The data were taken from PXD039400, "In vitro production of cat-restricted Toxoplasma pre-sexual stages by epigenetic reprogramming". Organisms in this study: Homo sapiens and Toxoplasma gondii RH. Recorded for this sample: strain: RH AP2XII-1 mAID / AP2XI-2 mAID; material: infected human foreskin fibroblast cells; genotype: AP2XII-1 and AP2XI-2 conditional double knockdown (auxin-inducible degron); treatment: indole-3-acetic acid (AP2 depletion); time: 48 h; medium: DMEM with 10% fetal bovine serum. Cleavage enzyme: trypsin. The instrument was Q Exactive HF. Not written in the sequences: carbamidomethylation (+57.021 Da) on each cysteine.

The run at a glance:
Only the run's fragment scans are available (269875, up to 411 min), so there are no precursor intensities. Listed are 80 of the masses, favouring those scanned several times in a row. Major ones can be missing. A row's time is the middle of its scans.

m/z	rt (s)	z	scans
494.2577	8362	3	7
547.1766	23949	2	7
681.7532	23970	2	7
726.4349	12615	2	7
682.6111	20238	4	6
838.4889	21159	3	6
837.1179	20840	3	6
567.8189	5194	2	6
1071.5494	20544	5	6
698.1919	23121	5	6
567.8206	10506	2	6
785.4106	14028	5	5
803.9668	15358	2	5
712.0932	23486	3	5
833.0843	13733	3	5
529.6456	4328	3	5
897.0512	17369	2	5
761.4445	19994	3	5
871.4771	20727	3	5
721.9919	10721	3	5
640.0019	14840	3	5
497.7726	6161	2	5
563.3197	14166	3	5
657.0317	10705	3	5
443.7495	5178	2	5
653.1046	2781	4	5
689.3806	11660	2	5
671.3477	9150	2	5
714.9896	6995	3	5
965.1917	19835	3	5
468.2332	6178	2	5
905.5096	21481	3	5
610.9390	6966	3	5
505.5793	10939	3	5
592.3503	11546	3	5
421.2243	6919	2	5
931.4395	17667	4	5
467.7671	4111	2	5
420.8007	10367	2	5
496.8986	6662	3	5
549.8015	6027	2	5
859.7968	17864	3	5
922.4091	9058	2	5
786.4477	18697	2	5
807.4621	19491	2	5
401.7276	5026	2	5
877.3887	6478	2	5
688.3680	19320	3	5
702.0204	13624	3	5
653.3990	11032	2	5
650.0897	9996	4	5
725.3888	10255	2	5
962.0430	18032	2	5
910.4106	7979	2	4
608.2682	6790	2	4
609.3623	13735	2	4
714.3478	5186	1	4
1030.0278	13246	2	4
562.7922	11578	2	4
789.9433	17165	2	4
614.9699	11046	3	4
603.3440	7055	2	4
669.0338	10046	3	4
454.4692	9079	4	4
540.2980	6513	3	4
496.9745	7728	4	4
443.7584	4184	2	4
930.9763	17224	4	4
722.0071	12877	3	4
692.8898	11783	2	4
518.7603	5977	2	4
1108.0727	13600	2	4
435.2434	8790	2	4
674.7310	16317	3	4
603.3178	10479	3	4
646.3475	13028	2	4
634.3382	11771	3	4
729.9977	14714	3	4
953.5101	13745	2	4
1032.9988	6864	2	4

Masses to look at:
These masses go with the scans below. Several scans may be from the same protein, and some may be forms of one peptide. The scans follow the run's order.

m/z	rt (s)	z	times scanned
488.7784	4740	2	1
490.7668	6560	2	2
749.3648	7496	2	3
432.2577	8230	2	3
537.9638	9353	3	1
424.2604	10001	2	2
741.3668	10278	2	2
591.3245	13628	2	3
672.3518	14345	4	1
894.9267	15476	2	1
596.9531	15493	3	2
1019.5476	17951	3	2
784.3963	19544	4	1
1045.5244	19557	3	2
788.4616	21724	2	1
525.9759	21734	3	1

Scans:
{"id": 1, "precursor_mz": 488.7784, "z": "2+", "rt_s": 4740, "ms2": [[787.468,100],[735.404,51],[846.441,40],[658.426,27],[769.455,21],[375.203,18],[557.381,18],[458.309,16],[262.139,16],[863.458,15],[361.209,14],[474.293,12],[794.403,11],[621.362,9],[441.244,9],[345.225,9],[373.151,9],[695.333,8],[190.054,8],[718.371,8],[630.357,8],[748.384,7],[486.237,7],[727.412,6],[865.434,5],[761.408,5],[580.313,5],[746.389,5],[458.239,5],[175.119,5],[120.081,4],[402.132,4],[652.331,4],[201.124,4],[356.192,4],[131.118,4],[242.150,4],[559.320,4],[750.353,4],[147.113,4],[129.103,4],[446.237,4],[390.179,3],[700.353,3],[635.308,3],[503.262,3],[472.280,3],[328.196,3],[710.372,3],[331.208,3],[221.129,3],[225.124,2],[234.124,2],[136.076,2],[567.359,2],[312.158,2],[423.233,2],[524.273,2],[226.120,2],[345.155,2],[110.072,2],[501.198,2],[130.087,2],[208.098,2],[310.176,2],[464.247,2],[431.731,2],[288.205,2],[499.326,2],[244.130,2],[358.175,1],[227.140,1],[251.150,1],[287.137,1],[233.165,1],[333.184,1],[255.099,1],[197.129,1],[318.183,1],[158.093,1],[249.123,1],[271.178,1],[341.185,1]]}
Shortlist: {"LQNFLVDK": "firm, 99%"}
Source protein: Serine/threonine-protein kinase ROP17 (rop17, Q2PAY3, Toxoplasma gondii)
Annotated peaks: immonium F at 120.081, y1-H2O at 129.103, y1-NH3 at 130.087, y1 at 147.113, b2-NH3 at 225.124, b2 at 242.150, y2-H2O at 244.130, y2 at 262.139, a3 at 328.196, b3 at 356.192, y3 at 361.209, internal NFL at 375.203, internal QNF at 390.179, y7-H2O++ at 423.233, y4 at 474.293, b4-NH3 at 486.237, b4 at 503.262, y5 at 621.362, y6-NH3 at 718.371, y6 at 735.404, y7-NH3 at 846.441, y7 at 863.458

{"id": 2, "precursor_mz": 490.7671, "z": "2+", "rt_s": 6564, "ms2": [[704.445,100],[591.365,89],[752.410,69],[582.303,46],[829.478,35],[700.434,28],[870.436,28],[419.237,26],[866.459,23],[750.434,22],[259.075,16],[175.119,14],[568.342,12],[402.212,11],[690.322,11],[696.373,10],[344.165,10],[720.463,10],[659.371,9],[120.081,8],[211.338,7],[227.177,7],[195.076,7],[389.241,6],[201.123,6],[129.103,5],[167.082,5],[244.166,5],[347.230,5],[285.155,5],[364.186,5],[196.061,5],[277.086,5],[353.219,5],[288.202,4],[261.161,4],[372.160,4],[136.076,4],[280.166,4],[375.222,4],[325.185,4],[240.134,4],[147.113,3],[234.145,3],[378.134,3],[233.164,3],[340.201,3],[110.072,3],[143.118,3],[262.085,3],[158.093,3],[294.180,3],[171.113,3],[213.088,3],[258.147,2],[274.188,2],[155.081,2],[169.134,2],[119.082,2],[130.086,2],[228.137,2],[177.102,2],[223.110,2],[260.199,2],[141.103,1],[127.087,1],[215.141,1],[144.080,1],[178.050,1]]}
Shortlist: {"EM[+15.9949]IVGFLR": "good, 90%"}
Source protein: Serine/threonine-protein kinase ROP17 (rop17, Q2PAY3, Toxoplasma gondii)
Annotated peaks: immonium F at 120.081, y1-NH3 at 158.093, y1 at 175.119, b2-CH4SO at 213.088, b2-H2O at 259.075, b2 at 277.086, y2 at 288.202, b3-H2O at 372.160, y5 at 591.365, y6 at 704.445

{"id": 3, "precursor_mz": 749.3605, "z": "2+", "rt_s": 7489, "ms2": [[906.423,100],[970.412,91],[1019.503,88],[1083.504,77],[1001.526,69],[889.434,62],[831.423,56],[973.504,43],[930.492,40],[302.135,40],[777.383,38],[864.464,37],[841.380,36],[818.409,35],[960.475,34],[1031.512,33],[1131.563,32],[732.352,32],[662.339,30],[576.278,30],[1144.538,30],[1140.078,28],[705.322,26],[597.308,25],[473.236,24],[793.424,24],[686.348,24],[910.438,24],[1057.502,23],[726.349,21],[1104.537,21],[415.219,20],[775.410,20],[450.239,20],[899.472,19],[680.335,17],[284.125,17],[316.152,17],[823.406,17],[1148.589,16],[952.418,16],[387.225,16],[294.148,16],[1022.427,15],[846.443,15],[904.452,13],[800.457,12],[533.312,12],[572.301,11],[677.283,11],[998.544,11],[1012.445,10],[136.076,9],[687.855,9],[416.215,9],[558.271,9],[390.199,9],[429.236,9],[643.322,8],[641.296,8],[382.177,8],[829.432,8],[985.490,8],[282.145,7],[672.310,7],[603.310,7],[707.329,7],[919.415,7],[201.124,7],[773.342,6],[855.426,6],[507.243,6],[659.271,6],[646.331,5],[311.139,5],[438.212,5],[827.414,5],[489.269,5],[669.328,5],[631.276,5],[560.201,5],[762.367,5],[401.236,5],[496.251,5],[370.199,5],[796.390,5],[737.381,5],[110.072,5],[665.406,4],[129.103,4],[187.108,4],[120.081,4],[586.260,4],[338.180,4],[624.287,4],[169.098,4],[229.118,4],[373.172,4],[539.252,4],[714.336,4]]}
Shortlist: {"VSDLIEDEFGVM[+15.9949]K": "firm, 99%"}
Source protein: a variant or close relative of Serine/threonine-protein kinase ROP17 (rop17, Q2PAY3, Toxoplasma gondii)
Annotated peaks: immonium F at 120.081, y1-H2O at 129.103, b2-H2O at 169.098, b2 at 187.108, b3-H2O at 284.125, y2 at 294.148, b3 at 302.135, internal SDL at 316.152, a4 at 387.225, b4 at 415.219, internal SDLI at 429.236, y4 at 450.239, y5-CH4SO at 533.312, y5 at 597.308, y6 at 726.349, y7-CH4SO at 777.383, y7 at 841.380, y8-CH4SO at 906.423, y8-H2O at 952.418, y8 at 970.412, y9-CH4SO at 1019.503, y9 at 1083.504
Probably co-isolated: TVHTGPSIACSTAAALEWNEK, 3+, precursor 748.36. Ions: b2 at 201.124, b3 at 338.180, y3 at 390.199, b5 at 496.251, y4 at 576.278, b7 at 680.335, y5 at 705.322, b8 at 793.424, y6 at 818.409, b9 at 864.464, y8 at 960.475, y9 at 1031.512

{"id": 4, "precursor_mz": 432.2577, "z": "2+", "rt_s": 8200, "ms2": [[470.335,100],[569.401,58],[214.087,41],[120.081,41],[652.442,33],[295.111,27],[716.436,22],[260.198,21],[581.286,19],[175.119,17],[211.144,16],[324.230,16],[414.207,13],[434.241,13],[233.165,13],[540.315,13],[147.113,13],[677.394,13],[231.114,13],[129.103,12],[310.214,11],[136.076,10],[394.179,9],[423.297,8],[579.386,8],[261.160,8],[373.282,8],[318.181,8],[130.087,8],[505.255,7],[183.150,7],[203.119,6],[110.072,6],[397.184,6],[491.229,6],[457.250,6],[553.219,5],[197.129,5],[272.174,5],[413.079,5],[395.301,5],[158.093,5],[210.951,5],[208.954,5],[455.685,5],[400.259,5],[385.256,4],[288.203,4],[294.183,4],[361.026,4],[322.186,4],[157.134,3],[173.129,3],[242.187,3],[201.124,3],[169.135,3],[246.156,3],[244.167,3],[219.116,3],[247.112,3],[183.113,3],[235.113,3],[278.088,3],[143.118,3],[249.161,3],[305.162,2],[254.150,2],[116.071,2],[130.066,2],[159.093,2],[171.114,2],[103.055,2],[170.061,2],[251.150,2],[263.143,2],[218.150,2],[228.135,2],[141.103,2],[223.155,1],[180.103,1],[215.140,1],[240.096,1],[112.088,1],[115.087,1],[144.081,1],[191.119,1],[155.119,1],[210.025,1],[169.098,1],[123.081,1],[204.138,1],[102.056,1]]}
Shortlist: {"FM[+15.9949]VPLLK": "firm, 99%"}
Source protein: Serine/threonine-protein kinase ROP17 (rop17, Q2PAY3, Toxoplasma gondii)
Annotated peaks: immonium F at 120.081, y1-H2O at 129.103, y1-NH3 at 130.087, y1 at 147.113, b2-CH4SO at 231.114, y2-H2O at 242.187, y2 at 260.198, b2 at 295.111, internal VPL at 310.214, internal PLL at 324.230, y3 at 373.282, b3 at 394.179, precursor-CH4SO++ at 400.259, internal VPLL at 423.297, internal M[+15.9949]VPL at 457.250, y4 at 470.335, b4 at 491.229, b5-CH4SO at 540.315, y5 at 569.401, y6-CH4SO at 652.442, y6 at 716.436

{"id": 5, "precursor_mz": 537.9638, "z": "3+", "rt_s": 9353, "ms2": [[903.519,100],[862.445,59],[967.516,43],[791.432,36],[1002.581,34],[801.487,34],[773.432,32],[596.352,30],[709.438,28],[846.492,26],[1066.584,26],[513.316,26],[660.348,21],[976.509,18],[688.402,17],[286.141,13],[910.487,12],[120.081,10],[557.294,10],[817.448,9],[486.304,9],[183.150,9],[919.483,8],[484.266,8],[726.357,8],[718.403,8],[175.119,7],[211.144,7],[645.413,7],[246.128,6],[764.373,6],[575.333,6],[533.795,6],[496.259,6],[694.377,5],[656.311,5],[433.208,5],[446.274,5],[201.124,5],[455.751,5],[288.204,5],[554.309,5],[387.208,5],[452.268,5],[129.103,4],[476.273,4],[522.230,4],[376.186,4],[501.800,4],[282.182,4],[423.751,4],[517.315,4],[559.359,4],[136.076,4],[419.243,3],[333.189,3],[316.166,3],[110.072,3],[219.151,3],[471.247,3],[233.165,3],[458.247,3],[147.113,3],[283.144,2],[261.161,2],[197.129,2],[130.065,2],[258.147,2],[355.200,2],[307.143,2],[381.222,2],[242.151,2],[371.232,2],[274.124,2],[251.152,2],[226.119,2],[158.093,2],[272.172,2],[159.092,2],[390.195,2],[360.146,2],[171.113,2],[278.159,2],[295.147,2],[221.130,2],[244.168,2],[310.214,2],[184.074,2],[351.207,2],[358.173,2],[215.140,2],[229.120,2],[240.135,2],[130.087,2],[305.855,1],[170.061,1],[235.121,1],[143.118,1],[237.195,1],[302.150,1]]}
Shortlist: {"IGDLFVGHLM[+15.9949]PQLR": "firm, 99%"}
Source protein: Serine/threonine-protein kinase ROP17 (rop17, Q2PAY3, Toxoplasma gondii)
Annotated peaks: immonium H at 110.072, immonium F at 120.081, a2 at 143.118, y1-NH3 at 158.093, b2 at 171.113, y1 at 175.119, a3 at 258.147, b3 at 286.141, y2 at 288.204, internal DLF at 376.186, y7-CH4SO++ at 423.751, internal GDLF at 433.208, y7++ at 455.751, y8++ at 484.266, y9-CH4SO++ at 501.800, y4 at 513.316, y9++ at 533.795, y5-CH4SO at 596.352, y5 at 660.348, y6-CH4SO at 709.438, y6 at 773.432, y7-CH4SO at 846.492, y8-CH4SO at 903.519, y7 at 910.487, y8 at 967.516, y9-CH4SO at 1002.581, y9 at 1066.584

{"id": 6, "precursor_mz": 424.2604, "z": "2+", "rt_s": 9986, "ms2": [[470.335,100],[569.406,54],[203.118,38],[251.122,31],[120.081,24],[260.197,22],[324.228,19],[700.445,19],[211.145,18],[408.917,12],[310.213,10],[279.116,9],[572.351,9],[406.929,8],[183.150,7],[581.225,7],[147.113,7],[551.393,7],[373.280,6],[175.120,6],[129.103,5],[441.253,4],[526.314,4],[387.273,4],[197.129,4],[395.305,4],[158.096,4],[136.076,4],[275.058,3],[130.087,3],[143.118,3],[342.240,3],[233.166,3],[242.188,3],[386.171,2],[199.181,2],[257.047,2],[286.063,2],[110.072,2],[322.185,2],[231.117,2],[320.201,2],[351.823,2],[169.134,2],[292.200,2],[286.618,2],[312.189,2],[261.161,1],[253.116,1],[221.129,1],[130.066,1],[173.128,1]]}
Against scan 4, this peptide measures about 15.99 Da lighter. The peaks in common include that scan's y1, y2, y3, y4 and y5. Shifted by that mass: scan 4's b2 to 279.116, y6 to 700.445.
Shortlist: {"FMVPLLK": "firm, 99%"}
Source protein: Serine/threonine-protein kinase ROP17 (rop17, Q2PAY3, Toxoplasma gondii)
Annotated peaks: immonium F at 120.081, y1-H2O at 129.103, y1-NH3 at 130.087, y1 at 147.113, internal VP-CO at 169.134, internal PL-CO at 183.150, internal VP at 197.129, internal PL at 211.145, internal MV at 231.117, y2-H2O at 242.188, a2 at 251.122, y2 at 260.197, b2 at 279.116, internal VPL at 310.213, internal PLL at 324.228, y3 at 373.280, internal MVPL at 441.253, y4 at 470.335, y5 at 569.406, y6 at 700.445

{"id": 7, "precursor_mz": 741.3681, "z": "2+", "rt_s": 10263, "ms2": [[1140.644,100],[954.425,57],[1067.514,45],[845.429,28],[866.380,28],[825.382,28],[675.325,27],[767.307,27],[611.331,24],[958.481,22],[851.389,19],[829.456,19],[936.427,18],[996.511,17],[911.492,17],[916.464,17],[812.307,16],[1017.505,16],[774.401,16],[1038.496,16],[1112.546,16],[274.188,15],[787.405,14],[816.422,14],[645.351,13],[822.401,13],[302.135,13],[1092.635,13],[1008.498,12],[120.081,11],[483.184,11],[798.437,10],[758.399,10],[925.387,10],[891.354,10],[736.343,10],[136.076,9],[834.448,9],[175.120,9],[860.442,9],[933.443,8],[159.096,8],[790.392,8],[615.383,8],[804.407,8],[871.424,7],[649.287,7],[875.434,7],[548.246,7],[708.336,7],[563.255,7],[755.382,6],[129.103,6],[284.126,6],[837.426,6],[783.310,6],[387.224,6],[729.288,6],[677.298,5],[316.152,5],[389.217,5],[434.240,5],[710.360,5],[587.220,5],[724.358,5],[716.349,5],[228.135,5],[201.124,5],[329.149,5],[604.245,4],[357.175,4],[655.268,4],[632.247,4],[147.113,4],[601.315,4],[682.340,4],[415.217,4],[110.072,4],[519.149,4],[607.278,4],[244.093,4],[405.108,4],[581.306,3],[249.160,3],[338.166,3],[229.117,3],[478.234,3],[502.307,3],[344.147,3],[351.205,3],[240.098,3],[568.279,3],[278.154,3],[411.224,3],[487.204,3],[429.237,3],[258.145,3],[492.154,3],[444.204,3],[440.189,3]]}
Compared with scan 3, the neutral mass is about 15.98 Da lighter. The peaks in common include scan 3's b3 and b4. Moved by the same mass: scan 3's y6 to 710.360, y7 to 825.382, y8 to 954.425, y9 to 1067.514.
Shortlist: {"VSDLIEDEFGVMK": "firm, 99%"}
Source protein: a variant or close relative of Serine/threonine-protein kinase ROP17 (rop17, Q2PAY3, Toxoplasma gondii)
Annotated peaks: immonium F at 120.081, y1-H2O at 129.103, y1 at 147.113, y2 at 278.154, b3-H2O at 284.126, b3 at 302.135, a4 at 387.224, b4 at 415.217, y4 at 434.240, y5 at 581.306, y6 at 710.360, y7 at 825.382, y8-H2O at 936.427, y8 at 954.425, y9 at 1067.514
Probably co-isolated: KIVVDENIDDAFVCEMAEK, 3+, precursor 742.35. Ions: y4 at 478.234, y5 at 607.278, y6 at 767.307, b7 at 798.437, y7 at 866.380

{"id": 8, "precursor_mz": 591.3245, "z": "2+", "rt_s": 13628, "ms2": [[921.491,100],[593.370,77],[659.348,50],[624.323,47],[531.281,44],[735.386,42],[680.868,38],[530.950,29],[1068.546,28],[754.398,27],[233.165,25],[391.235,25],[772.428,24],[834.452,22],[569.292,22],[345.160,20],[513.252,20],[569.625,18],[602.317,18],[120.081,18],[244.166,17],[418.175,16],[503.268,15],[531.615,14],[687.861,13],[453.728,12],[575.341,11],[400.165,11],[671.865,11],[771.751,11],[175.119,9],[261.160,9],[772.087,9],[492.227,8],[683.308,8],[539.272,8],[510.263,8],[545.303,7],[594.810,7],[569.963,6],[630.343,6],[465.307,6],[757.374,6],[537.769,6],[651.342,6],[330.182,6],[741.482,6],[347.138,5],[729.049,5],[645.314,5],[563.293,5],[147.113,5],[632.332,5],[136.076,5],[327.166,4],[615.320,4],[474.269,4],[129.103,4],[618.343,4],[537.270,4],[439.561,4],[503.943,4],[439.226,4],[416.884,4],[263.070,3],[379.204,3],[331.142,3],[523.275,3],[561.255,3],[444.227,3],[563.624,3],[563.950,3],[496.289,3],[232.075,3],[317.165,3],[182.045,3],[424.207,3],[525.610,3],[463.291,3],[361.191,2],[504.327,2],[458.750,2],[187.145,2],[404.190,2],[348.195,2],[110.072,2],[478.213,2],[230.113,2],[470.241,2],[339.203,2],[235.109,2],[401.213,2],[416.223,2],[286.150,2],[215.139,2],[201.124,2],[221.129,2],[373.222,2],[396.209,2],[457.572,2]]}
Shortlist: {"IFSVCALFPK": "firm, 99%"}
Source protein: Serine/threonine-protein kinase ROP17 (rop17, Q2PAY3, Toxoplasma gondii)
Annotated peaks: immonium F at 120.081, y1-H2O at 129.103, y1 at 147.113, a2 at 233.165, y2 at 244.166, b2 at 261.160, b3-H2O at 330.182, internal VCA at 331.142, internal CAL at 345.160, internal SVC at 347.138, b3 at 348.195, y3-H2O at 373.222, y3 at 391.235, internal SVCA at 418.175, internal VCAL at 444.227, internal CALF at 492.227, y4 at 504.327, y6 at 735.386, y7 at 834.452, y8 at 921.491, y9 at 1068.546

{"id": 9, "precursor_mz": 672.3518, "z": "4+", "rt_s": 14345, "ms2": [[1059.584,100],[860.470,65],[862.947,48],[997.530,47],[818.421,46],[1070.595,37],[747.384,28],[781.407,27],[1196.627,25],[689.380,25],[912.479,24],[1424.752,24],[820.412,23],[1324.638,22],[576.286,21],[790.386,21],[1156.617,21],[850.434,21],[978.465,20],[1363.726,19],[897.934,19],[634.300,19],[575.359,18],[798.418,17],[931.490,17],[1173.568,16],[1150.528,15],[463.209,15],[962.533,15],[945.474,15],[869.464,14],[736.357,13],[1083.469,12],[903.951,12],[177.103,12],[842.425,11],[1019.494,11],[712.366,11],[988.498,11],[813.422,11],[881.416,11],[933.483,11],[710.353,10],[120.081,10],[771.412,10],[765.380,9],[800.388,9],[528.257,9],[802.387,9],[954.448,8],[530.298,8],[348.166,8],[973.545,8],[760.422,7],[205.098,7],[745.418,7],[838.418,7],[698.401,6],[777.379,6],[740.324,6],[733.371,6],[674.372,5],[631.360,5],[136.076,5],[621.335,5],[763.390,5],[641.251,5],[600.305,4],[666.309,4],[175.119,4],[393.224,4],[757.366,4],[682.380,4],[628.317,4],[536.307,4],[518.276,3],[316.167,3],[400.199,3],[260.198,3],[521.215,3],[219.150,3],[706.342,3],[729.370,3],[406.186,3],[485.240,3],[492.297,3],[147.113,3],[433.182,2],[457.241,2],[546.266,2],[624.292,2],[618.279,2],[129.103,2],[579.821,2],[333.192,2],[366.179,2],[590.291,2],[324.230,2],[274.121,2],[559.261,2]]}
Shortlist: {"GFLGGGGFGLVYHVEHPTTGQPFALK": "firm, 99%"}
Source protein: Serine/threonine-protein kinase ROP17 (rop17, Q2PAY3, Toxoplasma gondii)
Annotated peaks: immonium F at 120.081, y1-H2O at 129.103, immonium Y at 136.076, y1 at 147.113, a2 at 177.103, b2 at 205.098, y2 at 260.198, internal PFA at 316.167, internal HVE-H2O at 348.166, internal HVE at 366.179, internal VYH at 400.199, internal PTTGQ at 485.240, a7 at 518.276, b7-H2O at 528.257, y10++ at 530.298, b7 at 546.266, y5 at 575.359, y20+++ at 733.371, y7 at 760.422, y22+++ at 771.412, y14++ at 781.407, b17++ at 862.947, y16-NH3++ at 903.951, y16++ at 912.479, y9 at 962.533, y18++ at 997.530, y10 at 1059.584, y22++ at 1156.617, y11 at 1196.627, y13 at 1424.752
Probably co-isolated: YYGGAEVVDEIELLCQR, 3+, precursor 671.99. Ions: y1 at 175.119, y3 at 463.209, y5 at 689.380, b7 at 740.324, y6 at 818.421, b10 at 1083.469

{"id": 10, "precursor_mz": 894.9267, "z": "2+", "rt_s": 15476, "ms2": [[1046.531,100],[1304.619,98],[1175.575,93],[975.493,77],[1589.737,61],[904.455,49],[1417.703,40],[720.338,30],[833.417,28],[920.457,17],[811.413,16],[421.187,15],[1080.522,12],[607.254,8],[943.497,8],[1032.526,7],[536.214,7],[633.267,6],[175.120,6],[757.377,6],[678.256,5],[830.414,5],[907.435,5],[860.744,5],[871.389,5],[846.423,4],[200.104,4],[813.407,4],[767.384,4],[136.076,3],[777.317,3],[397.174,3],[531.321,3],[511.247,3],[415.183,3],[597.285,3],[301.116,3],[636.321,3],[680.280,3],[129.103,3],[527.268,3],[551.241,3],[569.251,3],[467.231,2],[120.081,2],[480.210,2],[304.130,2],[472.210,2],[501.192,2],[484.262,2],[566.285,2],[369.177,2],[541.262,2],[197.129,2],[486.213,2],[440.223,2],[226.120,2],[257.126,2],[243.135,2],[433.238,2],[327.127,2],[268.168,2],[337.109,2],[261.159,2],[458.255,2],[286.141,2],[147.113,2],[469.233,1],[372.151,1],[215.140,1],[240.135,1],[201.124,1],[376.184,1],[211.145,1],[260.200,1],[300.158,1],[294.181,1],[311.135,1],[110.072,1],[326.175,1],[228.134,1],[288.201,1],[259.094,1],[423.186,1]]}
Shortlist: {"AQGDLEEAAALLADMDR": "firm, 99%"}
Source protein: Serine/threonine-protein kinase ROP17 (rop17, Q2PAY3, Toxoplasma gondii)
Annotated peaks: y1 at 175.120, b2 at 200.104, internal LE-CO at 215.140, internal LE at 243.135, b3 at 257.126, internal EE at 259.094, internal GDL at 286.141, internal LAD at 300.158, internal QGD at 301.116, b4 at 372.151, internal GDLE at 415.183, y3 at 421.187, b5-H2O at 467.231, y4 at 536.214, y5 at 607.254, y6 at 720.338, y7 at 833.417, y8 at 904.455, y9 at 975.493, y10 at 1046.531, y11 at 1175.575, y12 at 1304.619, y13 at 1417.703, y15 at 1589.737

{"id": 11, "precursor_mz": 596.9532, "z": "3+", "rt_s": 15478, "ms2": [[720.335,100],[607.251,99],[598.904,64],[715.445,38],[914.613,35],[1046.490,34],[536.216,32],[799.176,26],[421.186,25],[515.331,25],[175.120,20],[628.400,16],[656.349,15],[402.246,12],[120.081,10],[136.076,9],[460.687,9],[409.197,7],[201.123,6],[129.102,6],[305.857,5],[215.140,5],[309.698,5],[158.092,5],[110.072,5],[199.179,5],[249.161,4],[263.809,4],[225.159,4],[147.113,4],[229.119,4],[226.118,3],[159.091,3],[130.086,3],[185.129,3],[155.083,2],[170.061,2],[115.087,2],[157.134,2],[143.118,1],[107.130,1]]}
Same neutral mass as scan 10, at another charge and at about the same time. Shared peaks include scan 10's y1, y3, y4, y5 and y6.
Shortlist: {"AQGDLEEAAALLADMDR": "good, 90%"}
Source protein: Serine/threonine-protein kinase ROP17 (rop17, Q2PAY3, Toxoplasma gondii)
Annotated peaks: internal AL-CO at 157.134, y1-NH3 at 158.092, y1 at 175.120, internal AL at 185.129, internal DL-CO at 201.123, internal DL at 229.119, y3 at 421.186, y4 at 536.216, y5 at 607.251, y6 at 720.335

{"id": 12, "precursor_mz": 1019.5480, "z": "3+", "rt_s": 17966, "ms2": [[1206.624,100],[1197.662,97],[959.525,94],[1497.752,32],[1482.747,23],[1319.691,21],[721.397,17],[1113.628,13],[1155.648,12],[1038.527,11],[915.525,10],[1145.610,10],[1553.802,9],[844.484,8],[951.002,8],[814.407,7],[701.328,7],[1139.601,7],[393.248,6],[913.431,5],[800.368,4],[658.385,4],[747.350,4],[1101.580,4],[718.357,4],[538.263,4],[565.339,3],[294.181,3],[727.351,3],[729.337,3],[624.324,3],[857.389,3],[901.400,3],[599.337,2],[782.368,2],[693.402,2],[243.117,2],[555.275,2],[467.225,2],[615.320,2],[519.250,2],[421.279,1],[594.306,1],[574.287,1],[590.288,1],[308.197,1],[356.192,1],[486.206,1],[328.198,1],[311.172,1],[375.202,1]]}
Shortlist: {"FWDQGLPPVVPPLIGNEPGQASVALVAER": "good, 90%"}
Source protein: Serine/threonine-protein kinase ROP17 (rop17, Q2PAY3, Toxoplasma gondii)
Annotated peaks: y5++ at 294.181, internal LPP at 308.197, y3 at 375.202, internal PPVV at 393.248, internal PPLI at 421.279, y12++ at 599.337, y6 at 658.385, b6-H2O at 729.337, b6 at 747.350, y8 at 844.484, y9 at 915.525, y19-NH3++ at 951.002, y19++ at 959.525, b10 at 1139.601, y23++ at 1155.648, y12 at 1197.662, y15 at 1497.752
Probably co-isolated: GANLQAYLPAGMEGVSALFK, 2+, precursor 1019.03. Ions: b4 at 356.192, y5 at 565.339, b7 at 718.357, y10 at 1038.527, y12 at 1206.624, y15 at 1553.802

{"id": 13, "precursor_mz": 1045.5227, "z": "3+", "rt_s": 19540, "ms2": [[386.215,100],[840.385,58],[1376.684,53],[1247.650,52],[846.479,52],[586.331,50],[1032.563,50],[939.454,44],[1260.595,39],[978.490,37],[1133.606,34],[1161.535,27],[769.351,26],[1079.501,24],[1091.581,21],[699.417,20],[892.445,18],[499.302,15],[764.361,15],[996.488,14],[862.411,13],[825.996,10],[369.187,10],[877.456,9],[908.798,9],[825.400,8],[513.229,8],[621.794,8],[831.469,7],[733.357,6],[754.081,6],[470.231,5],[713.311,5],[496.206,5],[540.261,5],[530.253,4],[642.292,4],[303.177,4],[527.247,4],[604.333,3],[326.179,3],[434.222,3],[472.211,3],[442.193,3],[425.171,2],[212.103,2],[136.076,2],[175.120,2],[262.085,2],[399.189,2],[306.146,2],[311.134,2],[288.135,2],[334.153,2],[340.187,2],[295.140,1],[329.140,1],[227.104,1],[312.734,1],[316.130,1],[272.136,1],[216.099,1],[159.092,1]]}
Shortlist: {"NPTEAQQAVGTYLINSAENTWFISIPGGR": "firm, 99%"}
Source protein: Serine/threonine-protein kinase ROP17 (rop17, Q2PAY3, Toxoplasma gondii)
Annotated peaks: immonium Y at 136.076, immonium W at 159.092, y1 at 175.120, b2 at 212.103, internal NT at 216.099, y3-NH3 at 272.136, internal TW at 288.135, b3-H2O at 295.140, internal WF at 334.153, y4-NH3 at 369.187, y4 at 386.215, internal PTEA at 399.189, b4-NH3 at 425.171, b4 at 442.193, b5-NH3 at 496.206, y5 at 499.302, b5 at 513.229, internal PTEAQ at 527.247, y6 at 586.331, y7 at 699.417, b7 at 769.351, b8 at 840.385, y8 at 846.479, b9 at 939.454, b10 at 996.488, y9 at 1032.563, b11-H2O at 1079.501, y10 at 1133.606, y11 at 1247.650, b12 at 1260.595, y12 at 1376.684

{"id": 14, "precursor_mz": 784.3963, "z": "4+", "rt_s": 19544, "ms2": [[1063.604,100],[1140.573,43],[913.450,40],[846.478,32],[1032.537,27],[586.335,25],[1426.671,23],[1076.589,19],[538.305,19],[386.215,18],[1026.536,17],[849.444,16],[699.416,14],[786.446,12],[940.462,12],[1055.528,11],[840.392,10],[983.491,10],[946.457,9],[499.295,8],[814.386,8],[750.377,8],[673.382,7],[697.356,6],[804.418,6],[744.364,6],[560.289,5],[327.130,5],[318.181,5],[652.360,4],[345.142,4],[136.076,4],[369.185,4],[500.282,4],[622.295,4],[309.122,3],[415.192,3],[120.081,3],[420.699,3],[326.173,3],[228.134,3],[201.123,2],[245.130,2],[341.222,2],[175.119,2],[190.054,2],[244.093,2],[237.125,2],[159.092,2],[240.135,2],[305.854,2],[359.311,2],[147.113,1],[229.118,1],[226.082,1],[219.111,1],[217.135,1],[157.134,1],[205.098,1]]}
The same neutral mass as scan 13, at another charge and at about the same time. Recurring here: that scan's b8, y1, y4, y5, y6, y7 and y8.
Shortlist: {"NPTEAQQAVGTYLINSAENTWFISIPGGR": "good, 90%"}
Source protein: Serine/threonine-protein kinase ROP17 (rop17, Q2PAY3, Toxoplasma gondii)
Annotated peaks: immonium F at 120.081, immonium Y at 136.076, immonium W at 159.092, y1 at 175.119, internal AVG at 228.134, internal ENT-H2O at 327.130, internal ENT at 345.142, y4-NH3 at 369.185, y4 at 386.215, y5 at 499.295, y6 at 586.335, y7 at 699.416, b8 at 840.392, y8 at 846.478

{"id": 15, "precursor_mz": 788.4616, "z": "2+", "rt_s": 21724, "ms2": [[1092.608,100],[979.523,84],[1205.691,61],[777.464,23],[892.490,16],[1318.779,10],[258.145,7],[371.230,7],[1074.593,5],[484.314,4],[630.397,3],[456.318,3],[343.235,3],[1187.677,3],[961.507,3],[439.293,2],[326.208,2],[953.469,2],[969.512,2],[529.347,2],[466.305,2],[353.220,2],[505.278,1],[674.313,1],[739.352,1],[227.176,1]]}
Shortlist: {"SGLLLLSDFTQILR": "firm, 99%"}
Source protein: Serine/threonine-protein kinase ROP17 (rop17, Q2PAY3, Toxoplasma gondii)
Annotated peaks: internal LL at 227.176, b3 at 258.145, a4 at 343.235, b4-H2O at 353.220, b4 at 371.230, a5 at 456.318, b5-H2O at 466.305, b5 at 484.314, y4 at 529.347, y5 at 630.397, y6 at 777.464, y7 at 892.490, y8-H2O at 961.507, y8 at 979.523, y9-H2O at 1074.593, y9 at 1092.608, y10-H2O at 1187.677, y10 at 1205.691, y11 at 1318.779

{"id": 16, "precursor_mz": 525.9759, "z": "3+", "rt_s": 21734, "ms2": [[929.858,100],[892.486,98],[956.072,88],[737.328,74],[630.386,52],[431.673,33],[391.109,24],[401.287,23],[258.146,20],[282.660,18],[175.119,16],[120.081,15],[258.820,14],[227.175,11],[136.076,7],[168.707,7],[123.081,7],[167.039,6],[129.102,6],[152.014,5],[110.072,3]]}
Same neutral mass as scan 15, in a different charge state and at about the same time. The peaks in common include scan 15's b3, y5 and y7.
Shortlist: {"SGLLLLSDFTQILR": "good, 90%"}
Source protein: Serine/threonine-protein kinase ROP17 (rop17, Q2PAY3, Toxoplasma gondii)
Annotated peaks: immonium F at 120.081, y1 at 175.119, b3 at 258.146, y3 at 401.287, y5 at 630.386, y7 at 892.486

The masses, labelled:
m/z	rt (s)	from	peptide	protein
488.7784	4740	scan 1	LQNFLVDK	rop17
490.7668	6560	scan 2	EM[+15.9949]IVGFLR	rop17
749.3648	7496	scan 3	VSDLIEDEFGVM[+15.9949]K	a variant or close relative of rop17
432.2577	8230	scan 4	FM[+15.9949]VPLLK	rop17
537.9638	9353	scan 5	IGDLFVGHLM[+15.9949]PQLR	rop17
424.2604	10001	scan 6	FMVPLLK	rop17
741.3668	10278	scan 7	VSDLIEDEFGVMK	a variant or close relative of rop17
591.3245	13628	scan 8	IFSVCALFPK	rop17
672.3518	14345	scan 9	GFLGGGGFGLVYHVEHPTTGQPFALK	rop17
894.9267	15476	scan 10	AQGDLEEAAALLADMDR	rop17
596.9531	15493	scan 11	AQGDLEEAAALLADMDR	rop17
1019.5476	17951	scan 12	FWDQGLPPVVPPLIGNEPGQASVALVAER	rop17
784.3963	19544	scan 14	NPTEAQQAVGTYLINSAENTWFISIPGGR	rop17
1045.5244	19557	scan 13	NPTEAQQAVGTYLINSAENTWFISIPGGR	rop17
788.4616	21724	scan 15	SGLLLLSDFTQILR	rop17
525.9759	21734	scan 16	SGLLLLSDFTQILR	rop17

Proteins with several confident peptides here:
- Scans 1, 2, 3, 4, 5, 6, 7, 8, 9, 10, 11, 12, 13, 14, 15 and 16: 11 peptides of Serine/threonine-protein kinase ROP17 (rop17, Q2PAY3, Toxoplasma gondii) or of its close relatives.